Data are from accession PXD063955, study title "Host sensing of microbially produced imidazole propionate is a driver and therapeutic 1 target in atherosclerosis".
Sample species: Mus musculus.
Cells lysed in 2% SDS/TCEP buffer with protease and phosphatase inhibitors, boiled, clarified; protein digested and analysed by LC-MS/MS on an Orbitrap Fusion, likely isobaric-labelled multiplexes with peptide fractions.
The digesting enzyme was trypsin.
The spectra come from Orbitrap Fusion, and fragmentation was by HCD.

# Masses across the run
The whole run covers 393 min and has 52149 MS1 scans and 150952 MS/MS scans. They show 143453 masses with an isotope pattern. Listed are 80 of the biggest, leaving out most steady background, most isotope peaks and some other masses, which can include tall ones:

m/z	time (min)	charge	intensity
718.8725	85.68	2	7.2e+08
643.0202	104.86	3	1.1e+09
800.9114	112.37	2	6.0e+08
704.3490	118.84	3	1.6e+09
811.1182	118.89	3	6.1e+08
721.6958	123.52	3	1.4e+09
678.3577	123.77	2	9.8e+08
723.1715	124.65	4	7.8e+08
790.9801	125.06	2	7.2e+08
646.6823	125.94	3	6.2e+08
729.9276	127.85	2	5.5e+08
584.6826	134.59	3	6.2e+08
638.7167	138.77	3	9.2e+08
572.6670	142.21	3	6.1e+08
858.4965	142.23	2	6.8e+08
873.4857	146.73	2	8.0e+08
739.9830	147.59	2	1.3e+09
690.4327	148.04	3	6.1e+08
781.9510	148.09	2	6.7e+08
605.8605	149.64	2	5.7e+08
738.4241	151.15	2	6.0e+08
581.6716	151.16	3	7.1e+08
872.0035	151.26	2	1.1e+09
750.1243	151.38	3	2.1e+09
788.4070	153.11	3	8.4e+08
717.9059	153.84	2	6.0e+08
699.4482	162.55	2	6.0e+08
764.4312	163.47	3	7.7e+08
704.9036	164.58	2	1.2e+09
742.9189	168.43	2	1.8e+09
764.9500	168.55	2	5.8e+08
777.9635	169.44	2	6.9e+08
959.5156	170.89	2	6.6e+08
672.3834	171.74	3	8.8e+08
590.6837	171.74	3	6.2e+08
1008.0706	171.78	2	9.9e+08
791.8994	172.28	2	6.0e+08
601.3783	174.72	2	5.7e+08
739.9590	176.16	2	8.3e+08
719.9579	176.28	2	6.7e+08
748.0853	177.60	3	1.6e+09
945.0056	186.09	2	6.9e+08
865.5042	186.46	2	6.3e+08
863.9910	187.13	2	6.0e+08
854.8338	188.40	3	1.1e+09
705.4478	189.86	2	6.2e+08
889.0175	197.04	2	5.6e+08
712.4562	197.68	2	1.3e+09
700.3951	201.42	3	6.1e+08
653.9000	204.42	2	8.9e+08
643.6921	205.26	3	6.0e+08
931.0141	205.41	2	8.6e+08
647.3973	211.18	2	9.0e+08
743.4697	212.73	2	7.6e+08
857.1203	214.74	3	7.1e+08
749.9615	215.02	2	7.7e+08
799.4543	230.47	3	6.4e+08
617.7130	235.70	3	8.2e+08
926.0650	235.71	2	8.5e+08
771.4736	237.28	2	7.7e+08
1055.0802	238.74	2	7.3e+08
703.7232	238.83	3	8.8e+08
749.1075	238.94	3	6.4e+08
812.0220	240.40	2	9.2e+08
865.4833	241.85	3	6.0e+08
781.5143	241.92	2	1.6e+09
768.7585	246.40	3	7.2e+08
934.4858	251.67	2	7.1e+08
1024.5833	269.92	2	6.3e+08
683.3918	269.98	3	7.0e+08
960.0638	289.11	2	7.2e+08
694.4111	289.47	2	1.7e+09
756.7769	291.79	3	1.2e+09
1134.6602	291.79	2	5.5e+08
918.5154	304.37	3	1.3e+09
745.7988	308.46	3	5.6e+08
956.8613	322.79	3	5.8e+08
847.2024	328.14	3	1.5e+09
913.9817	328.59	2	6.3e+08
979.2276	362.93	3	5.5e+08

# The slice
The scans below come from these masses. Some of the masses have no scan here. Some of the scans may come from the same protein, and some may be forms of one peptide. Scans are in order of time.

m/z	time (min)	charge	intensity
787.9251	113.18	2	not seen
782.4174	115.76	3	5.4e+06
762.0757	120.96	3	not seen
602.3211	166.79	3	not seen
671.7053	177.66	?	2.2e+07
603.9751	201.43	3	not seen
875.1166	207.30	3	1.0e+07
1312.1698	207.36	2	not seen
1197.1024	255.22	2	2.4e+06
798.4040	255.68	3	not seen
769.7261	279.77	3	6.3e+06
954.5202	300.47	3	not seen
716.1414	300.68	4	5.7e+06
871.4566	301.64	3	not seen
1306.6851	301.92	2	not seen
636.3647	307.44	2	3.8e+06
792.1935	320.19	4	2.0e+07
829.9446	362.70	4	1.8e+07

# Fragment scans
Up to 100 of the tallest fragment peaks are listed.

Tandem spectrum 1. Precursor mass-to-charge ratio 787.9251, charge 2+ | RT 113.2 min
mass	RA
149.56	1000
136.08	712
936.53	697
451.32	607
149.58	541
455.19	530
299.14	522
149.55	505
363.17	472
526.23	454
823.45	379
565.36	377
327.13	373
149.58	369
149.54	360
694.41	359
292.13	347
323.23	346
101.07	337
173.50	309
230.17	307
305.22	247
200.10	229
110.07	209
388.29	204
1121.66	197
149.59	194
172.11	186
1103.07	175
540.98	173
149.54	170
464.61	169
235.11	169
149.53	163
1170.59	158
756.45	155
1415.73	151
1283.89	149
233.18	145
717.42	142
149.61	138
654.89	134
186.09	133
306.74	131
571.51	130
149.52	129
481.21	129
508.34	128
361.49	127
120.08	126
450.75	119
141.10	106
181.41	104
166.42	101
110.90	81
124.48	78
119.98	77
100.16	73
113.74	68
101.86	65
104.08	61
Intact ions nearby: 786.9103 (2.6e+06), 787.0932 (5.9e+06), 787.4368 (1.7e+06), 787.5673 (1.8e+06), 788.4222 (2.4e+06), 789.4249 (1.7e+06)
What each peak is:
451.32 y1+
565.36 y2+
694.41 y3+
823.45 y4+
936.53 y5+
327.13 b2+
455.19 b3+
526.23 b4+
299.14 a2+
363.17 YQA internal
101.07 imm. Q
136.08 imm. Y
305.22 cleaved tag
Plausible peptides:
1. YYQAILEENK[+304.2071] (very high)
Source protein: Tubulin--tyrosine ligase-like protein 12 (Ttll12, Q3UDE2)

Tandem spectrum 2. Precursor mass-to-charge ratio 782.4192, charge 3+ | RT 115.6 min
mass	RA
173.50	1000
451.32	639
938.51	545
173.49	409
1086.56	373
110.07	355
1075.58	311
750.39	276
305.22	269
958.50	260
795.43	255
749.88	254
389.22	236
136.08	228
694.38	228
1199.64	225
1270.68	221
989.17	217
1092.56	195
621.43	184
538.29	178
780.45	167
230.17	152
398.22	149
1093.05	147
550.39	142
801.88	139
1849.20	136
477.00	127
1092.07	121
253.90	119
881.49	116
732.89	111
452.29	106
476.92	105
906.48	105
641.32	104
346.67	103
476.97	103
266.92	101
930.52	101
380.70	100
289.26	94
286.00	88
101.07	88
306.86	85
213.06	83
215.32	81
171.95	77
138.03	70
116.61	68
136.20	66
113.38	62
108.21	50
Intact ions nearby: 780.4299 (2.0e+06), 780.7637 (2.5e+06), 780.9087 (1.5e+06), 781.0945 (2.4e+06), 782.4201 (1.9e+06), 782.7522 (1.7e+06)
What each peak is:
451.32 y1+
780.45 y4+
881.49 y5+
938.51 y6+
1075.58 y7+
538.29 y7++
452.29 b1+
694.38 b3+
795.43 b4+
958.50 b5+
1086.56 b6+
1199.64 b7+
1270.68 b8+
732.89 b10++
101.07 imm. Q
110.07 imm. H
136.08 imm. Y
305.22 cleaved tag
Plausible peptides:
1. [+304.2071]-FNQTYQLAHGTAEEK[+304.2071] (very high)
Source protein: Tubulin--tyrosine ligase-like protein 12 (Ttll12, Q3UDE2)

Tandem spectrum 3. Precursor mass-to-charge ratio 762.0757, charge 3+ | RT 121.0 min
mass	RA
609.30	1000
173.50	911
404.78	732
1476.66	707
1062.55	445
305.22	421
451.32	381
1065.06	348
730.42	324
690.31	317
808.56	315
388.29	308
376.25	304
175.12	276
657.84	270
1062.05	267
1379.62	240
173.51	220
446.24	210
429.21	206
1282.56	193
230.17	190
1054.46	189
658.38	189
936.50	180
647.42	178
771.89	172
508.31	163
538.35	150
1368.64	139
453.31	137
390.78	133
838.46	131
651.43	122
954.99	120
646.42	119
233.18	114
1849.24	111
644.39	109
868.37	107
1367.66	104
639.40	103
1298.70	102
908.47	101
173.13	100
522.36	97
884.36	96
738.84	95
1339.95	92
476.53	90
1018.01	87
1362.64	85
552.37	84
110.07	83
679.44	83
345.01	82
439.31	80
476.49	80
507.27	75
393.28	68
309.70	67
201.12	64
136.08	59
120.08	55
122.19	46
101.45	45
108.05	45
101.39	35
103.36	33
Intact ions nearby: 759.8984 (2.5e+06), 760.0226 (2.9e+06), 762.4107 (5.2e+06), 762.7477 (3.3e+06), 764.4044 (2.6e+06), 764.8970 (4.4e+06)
What each peak is:
175.12 y1+
446.24 y4+
609.30 y5+
884.36 y7+
1054.46 y9+
1282.56 y11+
1379.62 y12+
690.31 y12++
1476.66 y13+
738.84 y13++
954.99 y14++
376.25 b1+
808.56 b2+
404.78 b2++
453.31 b3++
644.39 b7++
838.46 b10++
429.21 y4-NH3+
136.08 imm. Y
305.22 cleaved tag
Plausible peptides:
1. [+304.2071]-AK[+304.2071]PPPMGLC[+57.0215]DYPSSR (very high)
Source protein: Tubulin--tyrosine ligase-like protein 12 (Ttll12, Q3UDE2)

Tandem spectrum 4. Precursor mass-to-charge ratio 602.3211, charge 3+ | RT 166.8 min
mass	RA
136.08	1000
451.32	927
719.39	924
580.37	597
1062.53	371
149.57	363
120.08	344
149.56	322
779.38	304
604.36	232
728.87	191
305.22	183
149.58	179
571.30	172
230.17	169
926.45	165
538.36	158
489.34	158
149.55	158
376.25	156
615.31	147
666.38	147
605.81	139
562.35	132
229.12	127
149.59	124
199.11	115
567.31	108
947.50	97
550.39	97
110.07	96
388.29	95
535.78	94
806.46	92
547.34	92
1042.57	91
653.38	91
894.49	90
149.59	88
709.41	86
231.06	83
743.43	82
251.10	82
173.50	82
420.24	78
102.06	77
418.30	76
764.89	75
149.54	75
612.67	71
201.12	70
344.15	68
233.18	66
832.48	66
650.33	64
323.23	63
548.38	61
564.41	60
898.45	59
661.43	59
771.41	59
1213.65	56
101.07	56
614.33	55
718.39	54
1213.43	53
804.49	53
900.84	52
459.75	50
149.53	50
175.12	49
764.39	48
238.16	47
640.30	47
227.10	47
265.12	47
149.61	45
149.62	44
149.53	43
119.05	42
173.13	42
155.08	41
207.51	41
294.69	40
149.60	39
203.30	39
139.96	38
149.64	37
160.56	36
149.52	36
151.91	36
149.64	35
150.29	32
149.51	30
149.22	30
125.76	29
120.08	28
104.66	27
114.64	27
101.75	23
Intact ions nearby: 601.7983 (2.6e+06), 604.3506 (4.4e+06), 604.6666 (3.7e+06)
What each peak is:
451.32 y1+
580.37 y2+
743.43 y3+
376.25 b1+
489.34 b2+
604.36 b3+
719.39 b4+
832.48 b5+
947.50 b6+
1062.53 b7+
562.35 y2-H2O+
804.49 a5+
344.15 LDD internal
102.06 imm. E
136.08 imm. Y
305.22 cleaved tag
Plausible peptides:
1. [+304.2071]-ALDDLDDYEK[+304.2071] (very high)
Source protein: Tubulin--tyrosine ligase-like protein 12 (Ttll12, Q3UDE2)

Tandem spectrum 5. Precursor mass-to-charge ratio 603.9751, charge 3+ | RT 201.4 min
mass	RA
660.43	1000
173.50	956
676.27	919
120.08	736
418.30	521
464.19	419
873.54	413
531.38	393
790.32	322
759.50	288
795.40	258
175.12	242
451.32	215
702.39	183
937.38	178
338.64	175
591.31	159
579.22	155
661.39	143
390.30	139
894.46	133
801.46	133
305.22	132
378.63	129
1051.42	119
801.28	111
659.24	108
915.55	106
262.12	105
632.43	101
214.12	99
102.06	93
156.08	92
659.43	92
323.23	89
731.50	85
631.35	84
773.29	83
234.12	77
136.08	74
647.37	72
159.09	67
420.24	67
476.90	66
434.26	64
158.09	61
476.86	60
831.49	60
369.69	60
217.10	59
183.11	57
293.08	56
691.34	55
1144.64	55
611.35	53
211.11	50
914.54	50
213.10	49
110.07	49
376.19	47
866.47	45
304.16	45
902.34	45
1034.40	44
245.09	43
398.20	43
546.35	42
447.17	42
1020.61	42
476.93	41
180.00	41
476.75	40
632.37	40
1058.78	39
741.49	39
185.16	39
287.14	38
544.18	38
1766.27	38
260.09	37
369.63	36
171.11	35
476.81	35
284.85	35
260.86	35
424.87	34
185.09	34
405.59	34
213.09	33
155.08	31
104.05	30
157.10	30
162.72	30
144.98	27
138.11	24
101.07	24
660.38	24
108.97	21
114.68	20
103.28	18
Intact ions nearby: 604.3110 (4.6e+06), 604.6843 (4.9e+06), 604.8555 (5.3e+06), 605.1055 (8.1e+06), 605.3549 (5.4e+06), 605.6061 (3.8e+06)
What each peak is:
175.12 y1+
304.16 y2+
464.19 y3+
579.22 y4+
676.27 y5+
338.64 y5++
790.32 y6+
937.38 y7+
1051.42 y8+
418.30 b1+
531.38 b2+
660.43 b3+
759.50 b4+
873.54 b5+
1020.61 b6+
158.09 y1-NH3+
287.14 y2-NH3+
447.17 y3-NH3+
659.24 y5-NH3+
773.29 y6-NH3+
1034.40 y8-NH3+
741.49 b4-H2O+
390.30 a1+
632.43 a3+
731.50 a4+
185.09 PD-CO internal
213.09 PD internal
214.12 VN internal
234.12 NF-CO internal
262.12 NF internal
102.06 imm. E
120.08 imm. F
305.22 cleaved tag
Plausible peptides:
1. [+304.2071]-ILEVNFNPDC[+57.0215]ER (very high)
Source protein: Tubulin--tyrosine ligase-like protein 12 (Ttll12, Q3UDE2)

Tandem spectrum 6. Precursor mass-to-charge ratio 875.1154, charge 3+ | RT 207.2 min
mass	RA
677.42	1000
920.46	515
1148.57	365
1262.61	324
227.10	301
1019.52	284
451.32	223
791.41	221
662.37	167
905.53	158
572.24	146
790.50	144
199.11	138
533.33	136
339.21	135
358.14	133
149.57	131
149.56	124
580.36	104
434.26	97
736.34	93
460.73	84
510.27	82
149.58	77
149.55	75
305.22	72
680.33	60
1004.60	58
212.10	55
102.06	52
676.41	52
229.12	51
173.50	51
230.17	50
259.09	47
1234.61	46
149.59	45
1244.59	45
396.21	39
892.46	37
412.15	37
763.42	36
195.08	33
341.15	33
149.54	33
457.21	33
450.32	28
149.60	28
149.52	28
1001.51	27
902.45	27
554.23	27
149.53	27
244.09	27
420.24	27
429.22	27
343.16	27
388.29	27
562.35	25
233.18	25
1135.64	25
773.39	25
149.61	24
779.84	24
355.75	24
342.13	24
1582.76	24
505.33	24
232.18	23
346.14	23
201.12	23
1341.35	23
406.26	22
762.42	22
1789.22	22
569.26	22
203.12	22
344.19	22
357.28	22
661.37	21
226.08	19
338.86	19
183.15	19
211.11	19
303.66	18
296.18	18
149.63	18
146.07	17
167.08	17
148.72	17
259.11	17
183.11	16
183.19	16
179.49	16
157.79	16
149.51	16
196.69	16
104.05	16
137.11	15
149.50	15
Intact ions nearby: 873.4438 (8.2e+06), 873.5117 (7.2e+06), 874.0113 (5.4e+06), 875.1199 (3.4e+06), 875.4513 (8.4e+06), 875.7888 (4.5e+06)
What each peak is:
451.32 y1+
580.36 y2+
677.42 y3+
339.21 y3++
790.50 y4+
905.53 y5+
1004.60 y6+
1135.64 y7+
434.26 b1+
533.33 b2+
662.37 b3+
791.41 b4+
920.46 b5+
1019.52 b6+
1148.57 b7+
1262.61 b8+
562.35 y2-H2O+
902.45 b5-H2O+
1001.51 b6-H2O+
1244.59 b8-H2O+
406.26 a1+
505.33 a2+
763.42 a4+
892.46 a5+
1234.61 a8+
199.11 PE-CO internal
201.12 VE-CO internal
211.11 VE-H2O internal
212.10 NP internal
226.08 EN-H2O internal
227.10 PE internal
229.12 VE internal
244.09 EN internal
259.09 EE internal
341.15 ENP internal
343.16 VEN internal
346.14 MVD internal
358.14 PEM internal
457.21 PEMV internal
572.24 PEMVD internal
102.06 imm. E
104.05 imm. M
305.22 cleaved tag
Plausible peptides:
1. [+304.2071]-EVEEEVENPEMVDLPEK[+304.2071] (very high)
Source protein: Metastasis-associated protein MTA1 (Mta1, Q8K4B0)

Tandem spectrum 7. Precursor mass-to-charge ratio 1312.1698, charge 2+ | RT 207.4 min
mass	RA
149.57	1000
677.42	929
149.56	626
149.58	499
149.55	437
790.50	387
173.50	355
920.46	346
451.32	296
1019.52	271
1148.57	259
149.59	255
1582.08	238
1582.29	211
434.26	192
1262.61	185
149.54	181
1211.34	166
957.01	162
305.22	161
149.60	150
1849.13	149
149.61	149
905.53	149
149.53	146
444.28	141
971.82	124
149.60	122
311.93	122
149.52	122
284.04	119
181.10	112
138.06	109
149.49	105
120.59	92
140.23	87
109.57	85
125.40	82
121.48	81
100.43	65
The same neutral mass as scan 6, in a different charge state and at about the same time. The peaks in common include that scan's b5+, b6+, b7+, b8+, y1+, y3+, y4+ and y5+.
What each peak is:
451.32 y1+
677.42 y3+
790.50 y4+
905.53 y5+
434.26 b1+
920.46 b5+
1019.52 b6+
1148.57 b7+
1262.61 b8+
305.22 cleaved tag
Plausible peptides:
1. [+304.2071]-EVEEEVENPEMVDLPEK[+304.2071] (very high)
Source protein: Metastasis-associated protein MTA1 (Mta1, Q8K4B0)

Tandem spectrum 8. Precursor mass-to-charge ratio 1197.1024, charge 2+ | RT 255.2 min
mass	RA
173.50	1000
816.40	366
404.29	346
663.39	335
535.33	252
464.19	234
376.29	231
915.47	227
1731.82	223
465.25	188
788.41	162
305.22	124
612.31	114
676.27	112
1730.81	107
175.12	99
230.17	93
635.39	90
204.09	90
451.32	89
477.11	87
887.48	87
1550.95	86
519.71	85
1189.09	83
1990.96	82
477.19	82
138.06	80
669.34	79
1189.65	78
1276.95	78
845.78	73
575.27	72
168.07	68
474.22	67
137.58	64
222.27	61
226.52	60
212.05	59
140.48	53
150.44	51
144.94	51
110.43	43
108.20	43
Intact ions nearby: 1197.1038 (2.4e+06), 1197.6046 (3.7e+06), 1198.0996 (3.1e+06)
Relative to scan 5, this peptide measures about 583.29 Da heavier. Shared peaks include that scan's y1+, y3+ and y5+.
What each peak is:
175.12 y1+
464.19 y3+
676.27 y5+
1730.81 y14+
404.29 b1+
535.33 b2+
663.39 b3+
376.29 a1+
635.39 a3+
305.22 cleaved tag
Plausible peptides:
1. [+304.2071]-VMQPQILEVNFNPDC[+57.0215]ER (high)
Source protein: Tubulin--tyrosine ligase-like protein 12 (Ttll12, Q3UDE2)

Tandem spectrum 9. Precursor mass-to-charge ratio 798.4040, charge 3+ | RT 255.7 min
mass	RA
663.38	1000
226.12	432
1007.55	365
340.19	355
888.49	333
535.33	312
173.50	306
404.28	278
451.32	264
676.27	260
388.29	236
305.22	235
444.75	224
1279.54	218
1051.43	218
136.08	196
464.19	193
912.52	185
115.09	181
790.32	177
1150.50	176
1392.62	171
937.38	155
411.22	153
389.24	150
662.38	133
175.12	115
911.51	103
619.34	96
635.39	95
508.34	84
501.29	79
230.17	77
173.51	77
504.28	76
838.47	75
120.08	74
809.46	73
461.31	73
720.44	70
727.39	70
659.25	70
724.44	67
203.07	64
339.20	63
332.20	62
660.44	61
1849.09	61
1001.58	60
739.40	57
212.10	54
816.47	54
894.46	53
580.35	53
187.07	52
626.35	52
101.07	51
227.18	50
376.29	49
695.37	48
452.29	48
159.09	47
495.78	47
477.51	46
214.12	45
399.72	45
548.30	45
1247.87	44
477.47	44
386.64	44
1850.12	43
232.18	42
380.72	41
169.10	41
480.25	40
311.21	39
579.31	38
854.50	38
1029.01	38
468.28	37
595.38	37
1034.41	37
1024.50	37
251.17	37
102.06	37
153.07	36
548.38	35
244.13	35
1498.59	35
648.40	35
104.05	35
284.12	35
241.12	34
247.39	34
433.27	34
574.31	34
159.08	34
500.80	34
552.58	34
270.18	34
The same neutral mass as scan 8, in a different charge state and at about the same time. Shared peaks include that scan's b1+, b2+, b3+, y1+, y3+ and y5+.
What each peak is:
175.12 y1+
464.19 y3+
676.27 y5+
790.32 y6+
937.38 y7+
1051.43 y8+
1150.50 y9+
1279.54 y10+
1392.62 y11+
404.28 b1+
535.33 b2+
663.38 b3+
888.49 b5+
1001.58 b6+
659.25 y5-NH3+
1034.41 y8-NH3+
376.29 a1+
635.39 a3+
339.20 PQI internal
452.29 PQIL internal
101.07 imm. Q
102.06 imm. E
104.05 imm. M
120.08 imm. F
305.22 cleaved tag
Plausible peptides:
1. [+304.2071]-VMQPQILEVNFNPDC[+57.0215]ER (very high)
Source protein: Tubulin--tyrosine ligase-like protein 12 (Ttll12, Q3UDE2)

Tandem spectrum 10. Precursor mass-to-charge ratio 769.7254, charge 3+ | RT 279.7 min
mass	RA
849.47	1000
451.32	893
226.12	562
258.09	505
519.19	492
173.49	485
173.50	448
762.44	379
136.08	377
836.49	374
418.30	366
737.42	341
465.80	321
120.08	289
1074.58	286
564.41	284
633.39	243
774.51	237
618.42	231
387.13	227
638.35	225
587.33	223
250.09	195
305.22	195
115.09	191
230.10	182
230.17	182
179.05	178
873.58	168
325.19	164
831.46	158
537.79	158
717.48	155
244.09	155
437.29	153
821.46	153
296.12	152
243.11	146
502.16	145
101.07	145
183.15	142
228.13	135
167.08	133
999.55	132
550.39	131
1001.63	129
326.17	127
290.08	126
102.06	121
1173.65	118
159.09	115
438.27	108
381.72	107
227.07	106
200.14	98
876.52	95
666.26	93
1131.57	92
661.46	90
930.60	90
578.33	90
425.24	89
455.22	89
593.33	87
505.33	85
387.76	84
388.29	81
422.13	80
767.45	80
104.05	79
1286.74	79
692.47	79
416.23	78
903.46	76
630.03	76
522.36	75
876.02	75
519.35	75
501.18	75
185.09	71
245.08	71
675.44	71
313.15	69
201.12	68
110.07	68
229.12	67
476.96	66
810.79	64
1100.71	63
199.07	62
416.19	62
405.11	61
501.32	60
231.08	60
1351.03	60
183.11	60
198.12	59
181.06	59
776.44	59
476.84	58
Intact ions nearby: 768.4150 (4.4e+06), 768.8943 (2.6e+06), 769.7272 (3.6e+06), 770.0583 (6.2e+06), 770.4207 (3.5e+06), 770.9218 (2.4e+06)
What each peak is:
422.13 y3+
519.19 y4+
666.26 y5+
418.30 b1+
505.33 b2+
633.39 b3+
762.44 b4+
849.47 b5+
1074.58 b7+
1173.65 b8+
1286.74 b9+
244.09 y2-H2O+
245.08 y2-NH3+
405.11 y3-NH3+
501.18 y4-H2O+
502.16 y4-NH3+
831.46 b5-H2O+
313.15 SPQ internal
325.19 PQV internal
387.13 PC[+57.0215]E internal
438.27 PQVL internal
101.07 imm. Q
102.06 imm. E
120.08 imm. F
305.22 cleaved tag
Plausible peptides:
1. [+304.2071]-LSQESPQVLLNQFPC[+57.0215]EN (very high)
Source protein: Tubulin--tyrosine ligase-like protein 12 (Ttll12, Q3UDE2)

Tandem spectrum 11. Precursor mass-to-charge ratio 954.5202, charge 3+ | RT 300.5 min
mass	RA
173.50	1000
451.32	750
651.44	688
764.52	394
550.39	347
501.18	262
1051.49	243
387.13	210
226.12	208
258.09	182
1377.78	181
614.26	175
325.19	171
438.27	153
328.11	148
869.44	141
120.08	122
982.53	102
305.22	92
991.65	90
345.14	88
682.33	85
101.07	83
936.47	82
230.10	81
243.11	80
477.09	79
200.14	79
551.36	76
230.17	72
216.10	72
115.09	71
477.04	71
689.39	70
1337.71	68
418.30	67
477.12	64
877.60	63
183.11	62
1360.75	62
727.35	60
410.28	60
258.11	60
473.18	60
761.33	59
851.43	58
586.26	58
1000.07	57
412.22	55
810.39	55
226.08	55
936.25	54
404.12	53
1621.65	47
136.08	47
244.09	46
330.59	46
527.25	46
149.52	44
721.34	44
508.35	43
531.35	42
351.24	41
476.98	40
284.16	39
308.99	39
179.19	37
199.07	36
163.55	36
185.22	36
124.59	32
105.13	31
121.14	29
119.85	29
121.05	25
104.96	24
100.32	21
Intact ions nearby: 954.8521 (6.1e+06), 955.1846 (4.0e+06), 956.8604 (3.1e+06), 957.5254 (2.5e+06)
What each peak is:
451.32 y1+
550.39 y2+
651.44 y3+
764.52 y4+
877.60 y5+
991.65 y6+
1377.78 y9+
689.39 y9++
869.44 b8+
982.53 b9+
1337.71 b12+
1360.75 y9-NH3+
183.11 b2-H2O+
527.25 b5-H2O+
851.43 b8-H2O+
325.19 PQV internal
345.14 SQE internal
387.13 PC[+57.0215]E internal
404.12 C[+57.0215]EN internal
412.22 SPQV internal
438.27 PQVL internal
501.18 PC[+57.0215]EN internal
551.36 PQVLL internal
614.26 PC[+57.0215]ENL internal
727.35 PC[+57.0215]ENLL internal
101.07 imm. Q
120.08 imm. F
305.22 cleaved tag
Plausible peptides:
1. LSQESPQVLLNQFPC[+57.0215]ENLLTVK[+304.2071] (high)
Source protein: Tubulin--tyrosine ligase-like protein 12 (Ttll12, Q3UDE2)

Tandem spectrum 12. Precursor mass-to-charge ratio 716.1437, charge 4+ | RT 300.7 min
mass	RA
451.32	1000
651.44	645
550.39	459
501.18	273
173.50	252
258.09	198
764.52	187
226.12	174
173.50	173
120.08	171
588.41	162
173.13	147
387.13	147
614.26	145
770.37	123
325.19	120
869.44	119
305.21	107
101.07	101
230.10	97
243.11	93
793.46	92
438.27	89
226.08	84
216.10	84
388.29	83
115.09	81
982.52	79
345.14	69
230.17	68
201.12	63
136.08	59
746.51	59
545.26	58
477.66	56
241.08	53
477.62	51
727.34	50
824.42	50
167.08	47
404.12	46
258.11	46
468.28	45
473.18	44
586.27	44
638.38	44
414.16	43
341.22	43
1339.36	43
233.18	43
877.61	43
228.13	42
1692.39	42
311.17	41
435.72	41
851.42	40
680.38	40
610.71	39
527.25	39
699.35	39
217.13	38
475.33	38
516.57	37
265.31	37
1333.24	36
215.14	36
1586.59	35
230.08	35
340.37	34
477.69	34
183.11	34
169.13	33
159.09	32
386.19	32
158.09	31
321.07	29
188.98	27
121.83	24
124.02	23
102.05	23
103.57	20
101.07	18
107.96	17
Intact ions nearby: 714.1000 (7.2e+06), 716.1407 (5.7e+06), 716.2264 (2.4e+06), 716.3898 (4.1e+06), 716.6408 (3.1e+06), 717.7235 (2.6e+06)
The same neutral mass as scan 11, in a different charge state and at about the same time. Recurring here: that scan's b8+, b9+, y1+, y2+, y3+, y4+ and y5+.
What each peak is:
451.32 y1+
550.39 y2+
651.44 y3+
764.52 y4+
877.61 y5+
201.12 b2+
545.26 b5+
770.37 b7+
869.44 b8+
982.52 b9+
746.51 y4-H2O+
680.38 y9-H2O++
183.11 b2-H2O+
311.17 b3-H2O+
527.25 b5-H2O+
851.42 b8-H2O+
173.13 a2+
215.14 LT internal
216.10 SQ internal
226.12 PQ internal
228.13 QV internal
230.10 PC[+57.0215]-CO internal
243.11 NQ internal
258.09 PC[+57.0215] internal
258.11 QE internal
325.19 PQV internal
341.22 QVL internal
345.14 SQE internal
387.13 PC[+57.0215]E internal
404.12 C[+57.0215]EN internal
438.27 PQVL internal
501.18 PC[+57.0215]EN internal
614.26 PC[+57.0215]ENL internal
101.07 imm. Q
102.05 imm. E
120.08 imm. F
305.21 cleaved tag
Plausible peptides:
1. LSQESPQVLLNQFPC[+57.0215]ENLLTVK[+304.2071] (high)
Source protein: Tubulin--tyrosine ligase-like protein 12 (Ttll12, Q3UDE2)

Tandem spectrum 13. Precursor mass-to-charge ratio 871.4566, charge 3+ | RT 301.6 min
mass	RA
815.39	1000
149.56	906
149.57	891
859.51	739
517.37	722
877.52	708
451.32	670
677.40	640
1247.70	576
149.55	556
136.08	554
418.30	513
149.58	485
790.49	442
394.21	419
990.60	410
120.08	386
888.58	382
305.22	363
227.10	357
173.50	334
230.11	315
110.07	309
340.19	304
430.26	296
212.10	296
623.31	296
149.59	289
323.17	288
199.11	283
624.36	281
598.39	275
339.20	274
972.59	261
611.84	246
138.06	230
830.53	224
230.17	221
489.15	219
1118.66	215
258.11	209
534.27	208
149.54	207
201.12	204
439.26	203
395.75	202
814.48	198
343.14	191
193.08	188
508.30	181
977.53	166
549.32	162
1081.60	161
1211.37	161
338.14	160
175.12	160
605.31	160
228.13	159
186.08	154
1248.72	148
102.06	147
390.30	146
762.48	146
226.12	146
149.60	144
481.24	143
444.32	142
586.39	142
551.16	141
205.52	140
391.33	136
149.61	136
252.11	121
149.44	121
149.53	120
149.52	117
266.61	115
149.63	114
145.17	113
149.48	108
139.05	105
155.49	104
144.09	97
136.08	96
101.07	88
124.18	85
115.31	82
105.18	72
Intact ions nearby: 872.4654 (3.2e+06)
What each peak is:
193.08 y2+
815.39 y9+
418.30 b1+
517.37 b2+
677.40 b3+
790.49 b4+
877.52 b5+
990.60 b6+
1118.66 b7+
1247.70 b8+
859.51 b5-H2O+
972.59 b6-H2O+
390.30 a1+
212.10 ASA-H2O internal
230.11 ASA internal
323.17 PPQ internal
340.19 PEL internal
394.21 PPQA internal
481.24 PPQAS internal
534.27 PNPPQ internal
605.31 PNPPQA internal
101.07 imm. Q
102.06 imm. E
305.22 cleaved tag
Plausible peptides:
1. [+304.2071]-LVC[+57.0215]LSLQEPELPNPPQASAASS (high)
Source protein: CST complex subunit CTC1 (Ctc1, Q5SUQ9)

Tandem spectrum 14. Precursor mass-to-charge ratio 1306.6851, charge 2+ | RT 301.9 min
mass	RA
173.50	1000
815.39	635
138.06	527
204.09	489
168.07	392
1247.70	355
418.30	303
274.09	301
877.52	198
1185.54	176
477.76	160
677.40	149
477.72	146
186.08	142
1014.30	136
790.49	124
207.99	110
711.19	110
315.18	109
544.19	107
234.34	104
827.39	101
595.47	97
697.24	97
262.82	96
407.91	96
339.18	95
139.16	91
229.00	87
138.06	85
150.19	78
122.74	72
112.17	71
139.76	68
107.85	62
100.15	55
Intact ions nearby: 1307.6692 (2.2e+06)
Same neutral mass as scan 13, in a different charge state and at about the same time. Recurring here: scan 13's b1+, b3+, b4+, b5+, b8+ and y9+.
What each peak is:
815.39 y9+
418.30 b1+
677.40 b3+
790.49 b4+
877.52 b5+
1247.70 b8+
Plausible peptides:
1. [+304.2071]-LVC[+57.0215]LSLQEPELPNPPQASAASS (high)
Source protein: CST complex subunit CTC1 (Ctc1, Q5SUQ9)

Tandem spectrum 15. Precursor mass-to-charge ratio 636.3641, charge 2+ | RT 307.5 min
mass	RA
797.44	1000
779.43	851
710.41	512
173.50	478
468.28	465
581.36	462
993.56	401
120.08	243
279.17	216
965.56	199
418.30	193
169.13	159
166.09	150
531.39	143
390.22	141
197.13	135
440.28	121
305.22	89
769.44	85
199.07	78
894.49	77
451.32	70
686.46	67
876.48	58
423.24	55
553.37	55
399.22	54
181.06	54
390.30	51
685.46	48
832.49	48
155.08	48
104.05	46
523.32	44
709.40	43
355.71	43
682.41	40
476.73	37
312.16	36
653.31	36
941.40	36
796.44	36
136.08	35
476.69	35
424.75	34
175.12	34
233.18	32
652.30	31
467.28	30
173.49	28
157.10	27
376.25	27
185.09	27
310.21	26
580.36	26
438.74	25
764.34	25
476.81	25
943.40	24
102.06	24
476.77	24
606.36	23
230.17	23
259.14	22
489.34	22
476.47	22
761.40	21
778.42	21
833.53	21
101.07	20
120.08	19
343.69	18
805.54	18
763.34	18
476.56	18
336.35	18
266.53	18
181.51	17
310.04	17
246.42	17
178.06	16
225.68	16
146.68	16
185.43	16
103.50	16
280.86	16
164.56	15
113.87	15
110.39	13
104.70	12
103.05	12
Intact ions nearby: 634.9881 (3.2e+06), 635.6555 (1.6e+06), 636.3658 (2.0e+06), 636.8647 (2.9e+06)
What each peak is:
166.09 y1+
279.17 y2+
468.28 b1+
581.36 b2+
710.41 b3+
797.44 b4+
894.49 b5+
993.56 b6+
779.43 b4-H2O+
876.48 b5-H2O+
440.28 a1+
553.37 a2+
682.41 a3+
769.44 a4+
965.56 a6+
157.10 SP-CO internal
169.13 PV-CO internal
185.09 SP internal
197.13 PV internal
310.21 PVL internal
102.06 imm. E
120.08 imm. F
136.08 imm. Y
305.22 cleaved tag
Plausible peptides:
1. [+304.2071]-YIESPVLF (very high)
Source protein: Tubulin--tyrosine ligase-like protein 12 (Ttll12, Q3UDE2)

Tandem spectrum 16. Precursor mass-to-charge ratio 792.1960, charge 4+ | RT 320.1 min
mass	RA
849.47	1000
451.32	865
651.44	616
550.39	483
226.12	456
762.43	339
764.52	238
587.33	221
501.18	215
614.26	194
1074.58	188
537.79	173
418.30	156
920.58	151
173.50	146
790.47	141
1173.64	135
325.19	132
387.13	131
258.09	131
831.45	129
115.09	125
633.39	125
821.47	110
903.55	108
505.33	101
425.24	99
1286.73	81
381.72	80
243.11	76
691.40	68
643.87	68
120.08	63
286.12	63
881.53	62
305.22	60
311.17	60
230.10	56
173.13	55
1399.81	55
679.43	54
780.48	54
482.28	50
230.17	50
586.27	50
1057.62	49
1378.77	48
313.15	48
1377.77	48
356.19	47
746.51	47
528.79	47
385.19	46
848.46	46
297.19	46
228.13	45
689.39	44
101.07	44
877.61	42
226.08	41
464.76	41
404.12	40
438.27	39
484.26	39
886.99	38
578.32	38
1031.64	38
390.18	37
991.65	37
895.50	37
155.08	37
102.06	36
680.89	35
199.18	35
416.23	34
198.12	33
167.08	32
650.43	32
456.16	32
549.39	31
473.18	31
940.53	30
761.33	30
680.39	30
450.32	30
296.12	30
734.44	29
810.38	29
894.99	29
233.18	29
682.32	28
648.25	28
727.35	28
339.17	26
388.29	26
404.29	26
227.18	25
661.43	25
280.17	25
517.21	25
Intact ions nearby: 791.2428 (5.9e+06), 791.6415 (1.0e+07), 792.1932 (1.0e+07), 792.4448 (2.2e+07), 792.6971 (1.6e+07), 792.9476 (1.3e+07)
Against scan 12, the neutral mass is about 304.21 Da heavier. Recurring here: that scan's y1+, y2+, y3+, y4+ and y5+. Shifted by that mass: that scan's b2+ to 505.33, b5+ to 849.47, b7+ to 1074.58, b8+ to 1173.64, b9+ to 1286.73.
What each peak is:
451.32 y1+
550.39 y2+
651.44 y3+
764.52 y4+
877.61 y5+
991.65 y6+
1377.77 y9+
689.39 y9++
940.53 y13++
418.30 b1+
505.33 b2+
633.39 b3+
762.43 b4+
849.47 b5+
1074.58 b7+
1173.64 b8+
1286.73 b9+
1399.81 b10+
746.51 y4-H2O+
680.39 y9-H2O++
831.45 b5-H2O+
734.44 a4+
821.47 a5+
198.12 PQ-CO internal
199.18 LL-CO internal
226.12 PQ internal
227.18 LL internal
228.13 QV internal
230.10 PC[+57.0215]-CO internal
243.11 NQ internal
258.09 PC[+57.0215] internal
313.15 SPQ internal
325.19 PQV internal
356.19 LNQ internal
387.13 PC[+57.0215]E internal
390.18 NQF internal
404.12 C[+57.0215]EN internal
438.27 PQVL internal
501.18 PC[+57.0215]EN internal
517.21 C[+57.0215]ENL internal
614.26 PC[+57.0215]ENL internal
727.35 PC[+57.0215]ENLL internal
101.07 imm. Q
102.06 imm. E
120.08 imm. F
305.22 cleaved tag
680.89 y9-H2O++ 13C
1378.77 y9+ 13C
Plausible peptides:
1. [+304.2071]-LSQESPQVLLNQFPC[+57.0215]ENLLTVK[+304.2071] (very high)
Source protein: Tubulin--tyrosine ligase-like protein 12 (Ttll12, Q3UDE2)

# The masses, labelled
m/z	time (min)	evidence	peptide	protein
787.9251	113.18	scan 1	YYQAILEENK[+304.2071]	Ttll12
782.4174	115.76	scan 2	[+304.2071]-FNQTYQLAHGTAEEK[+304.2071]	Ttll12
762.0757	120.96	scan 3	[+304.2071]-AK[+304.2071]PPPMGLC[+57.0215]DYPSSR	Ttll12
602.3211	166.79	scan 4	[+304.2071]-ALDDLDDYEK[+304.2071]	Ttll12
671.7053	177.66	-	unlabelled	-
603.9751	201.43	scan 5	[+304.2071]-ILEVNFNPDC[+57.0215]ER	Ttll12
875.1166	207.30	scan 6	[+304.2071]-EVEEEVENPEMVDLPEK[+304.2071]	Mta1
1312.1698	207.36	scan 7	[+304.2071]-EVEEEVENPEMVDLPEK[+304.2071]	Mta1
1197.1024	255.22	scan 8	[+304.2071]-VMQPQILEVNFNPDC[+57.0215]ER	Ttll12
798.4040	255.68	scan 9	[+304.2071]-VMQPQILEVNFNPDC[+57.0215]ER	Ttll12
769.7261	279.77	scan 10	[+304.2071]-LSQESPQVLLNQFPC[+57.0215]EN	Ttll12
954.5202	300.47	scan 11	LSQESPQVLLNQFPC[+57.0215]ENLLTVK[+304.2071]	Ttll12
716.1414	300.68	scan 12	LSQESPQVLLNQFPC[+57.0215]ENLLTVK[+304.2071]	Ttll12
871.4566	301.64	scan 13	[+304.2071]-LVC[+57.0215]LSLQEPELPNPPQASAASS	Ctc1
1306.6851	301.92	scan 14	[+304.2071]-LVC[+57.0215]LSLQEPELPNPPQASAASS	Ctc1
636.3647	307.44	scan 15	[+304.2071]-YIESPVLF	Ttll12
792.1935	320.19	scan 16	[+304.2071]-LSQESPQVLLNQFPC[+57.0215]ENLLTVK[+304.2071]	Ttll12
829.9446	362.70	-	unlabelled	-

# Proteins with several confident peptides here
- Scans 1, 2, 3, 4, 5, 8, 9, 10, 11, 12, 15 and 16: 9 peptides of Tubulin--tyrosine ligase-like protein 12 (Ttll12, Q3UDE2). These scans cover residues 168-182, 273-282, 342-363, 447-454, 496-505, 559-573 and 593-609 of its 639 residues.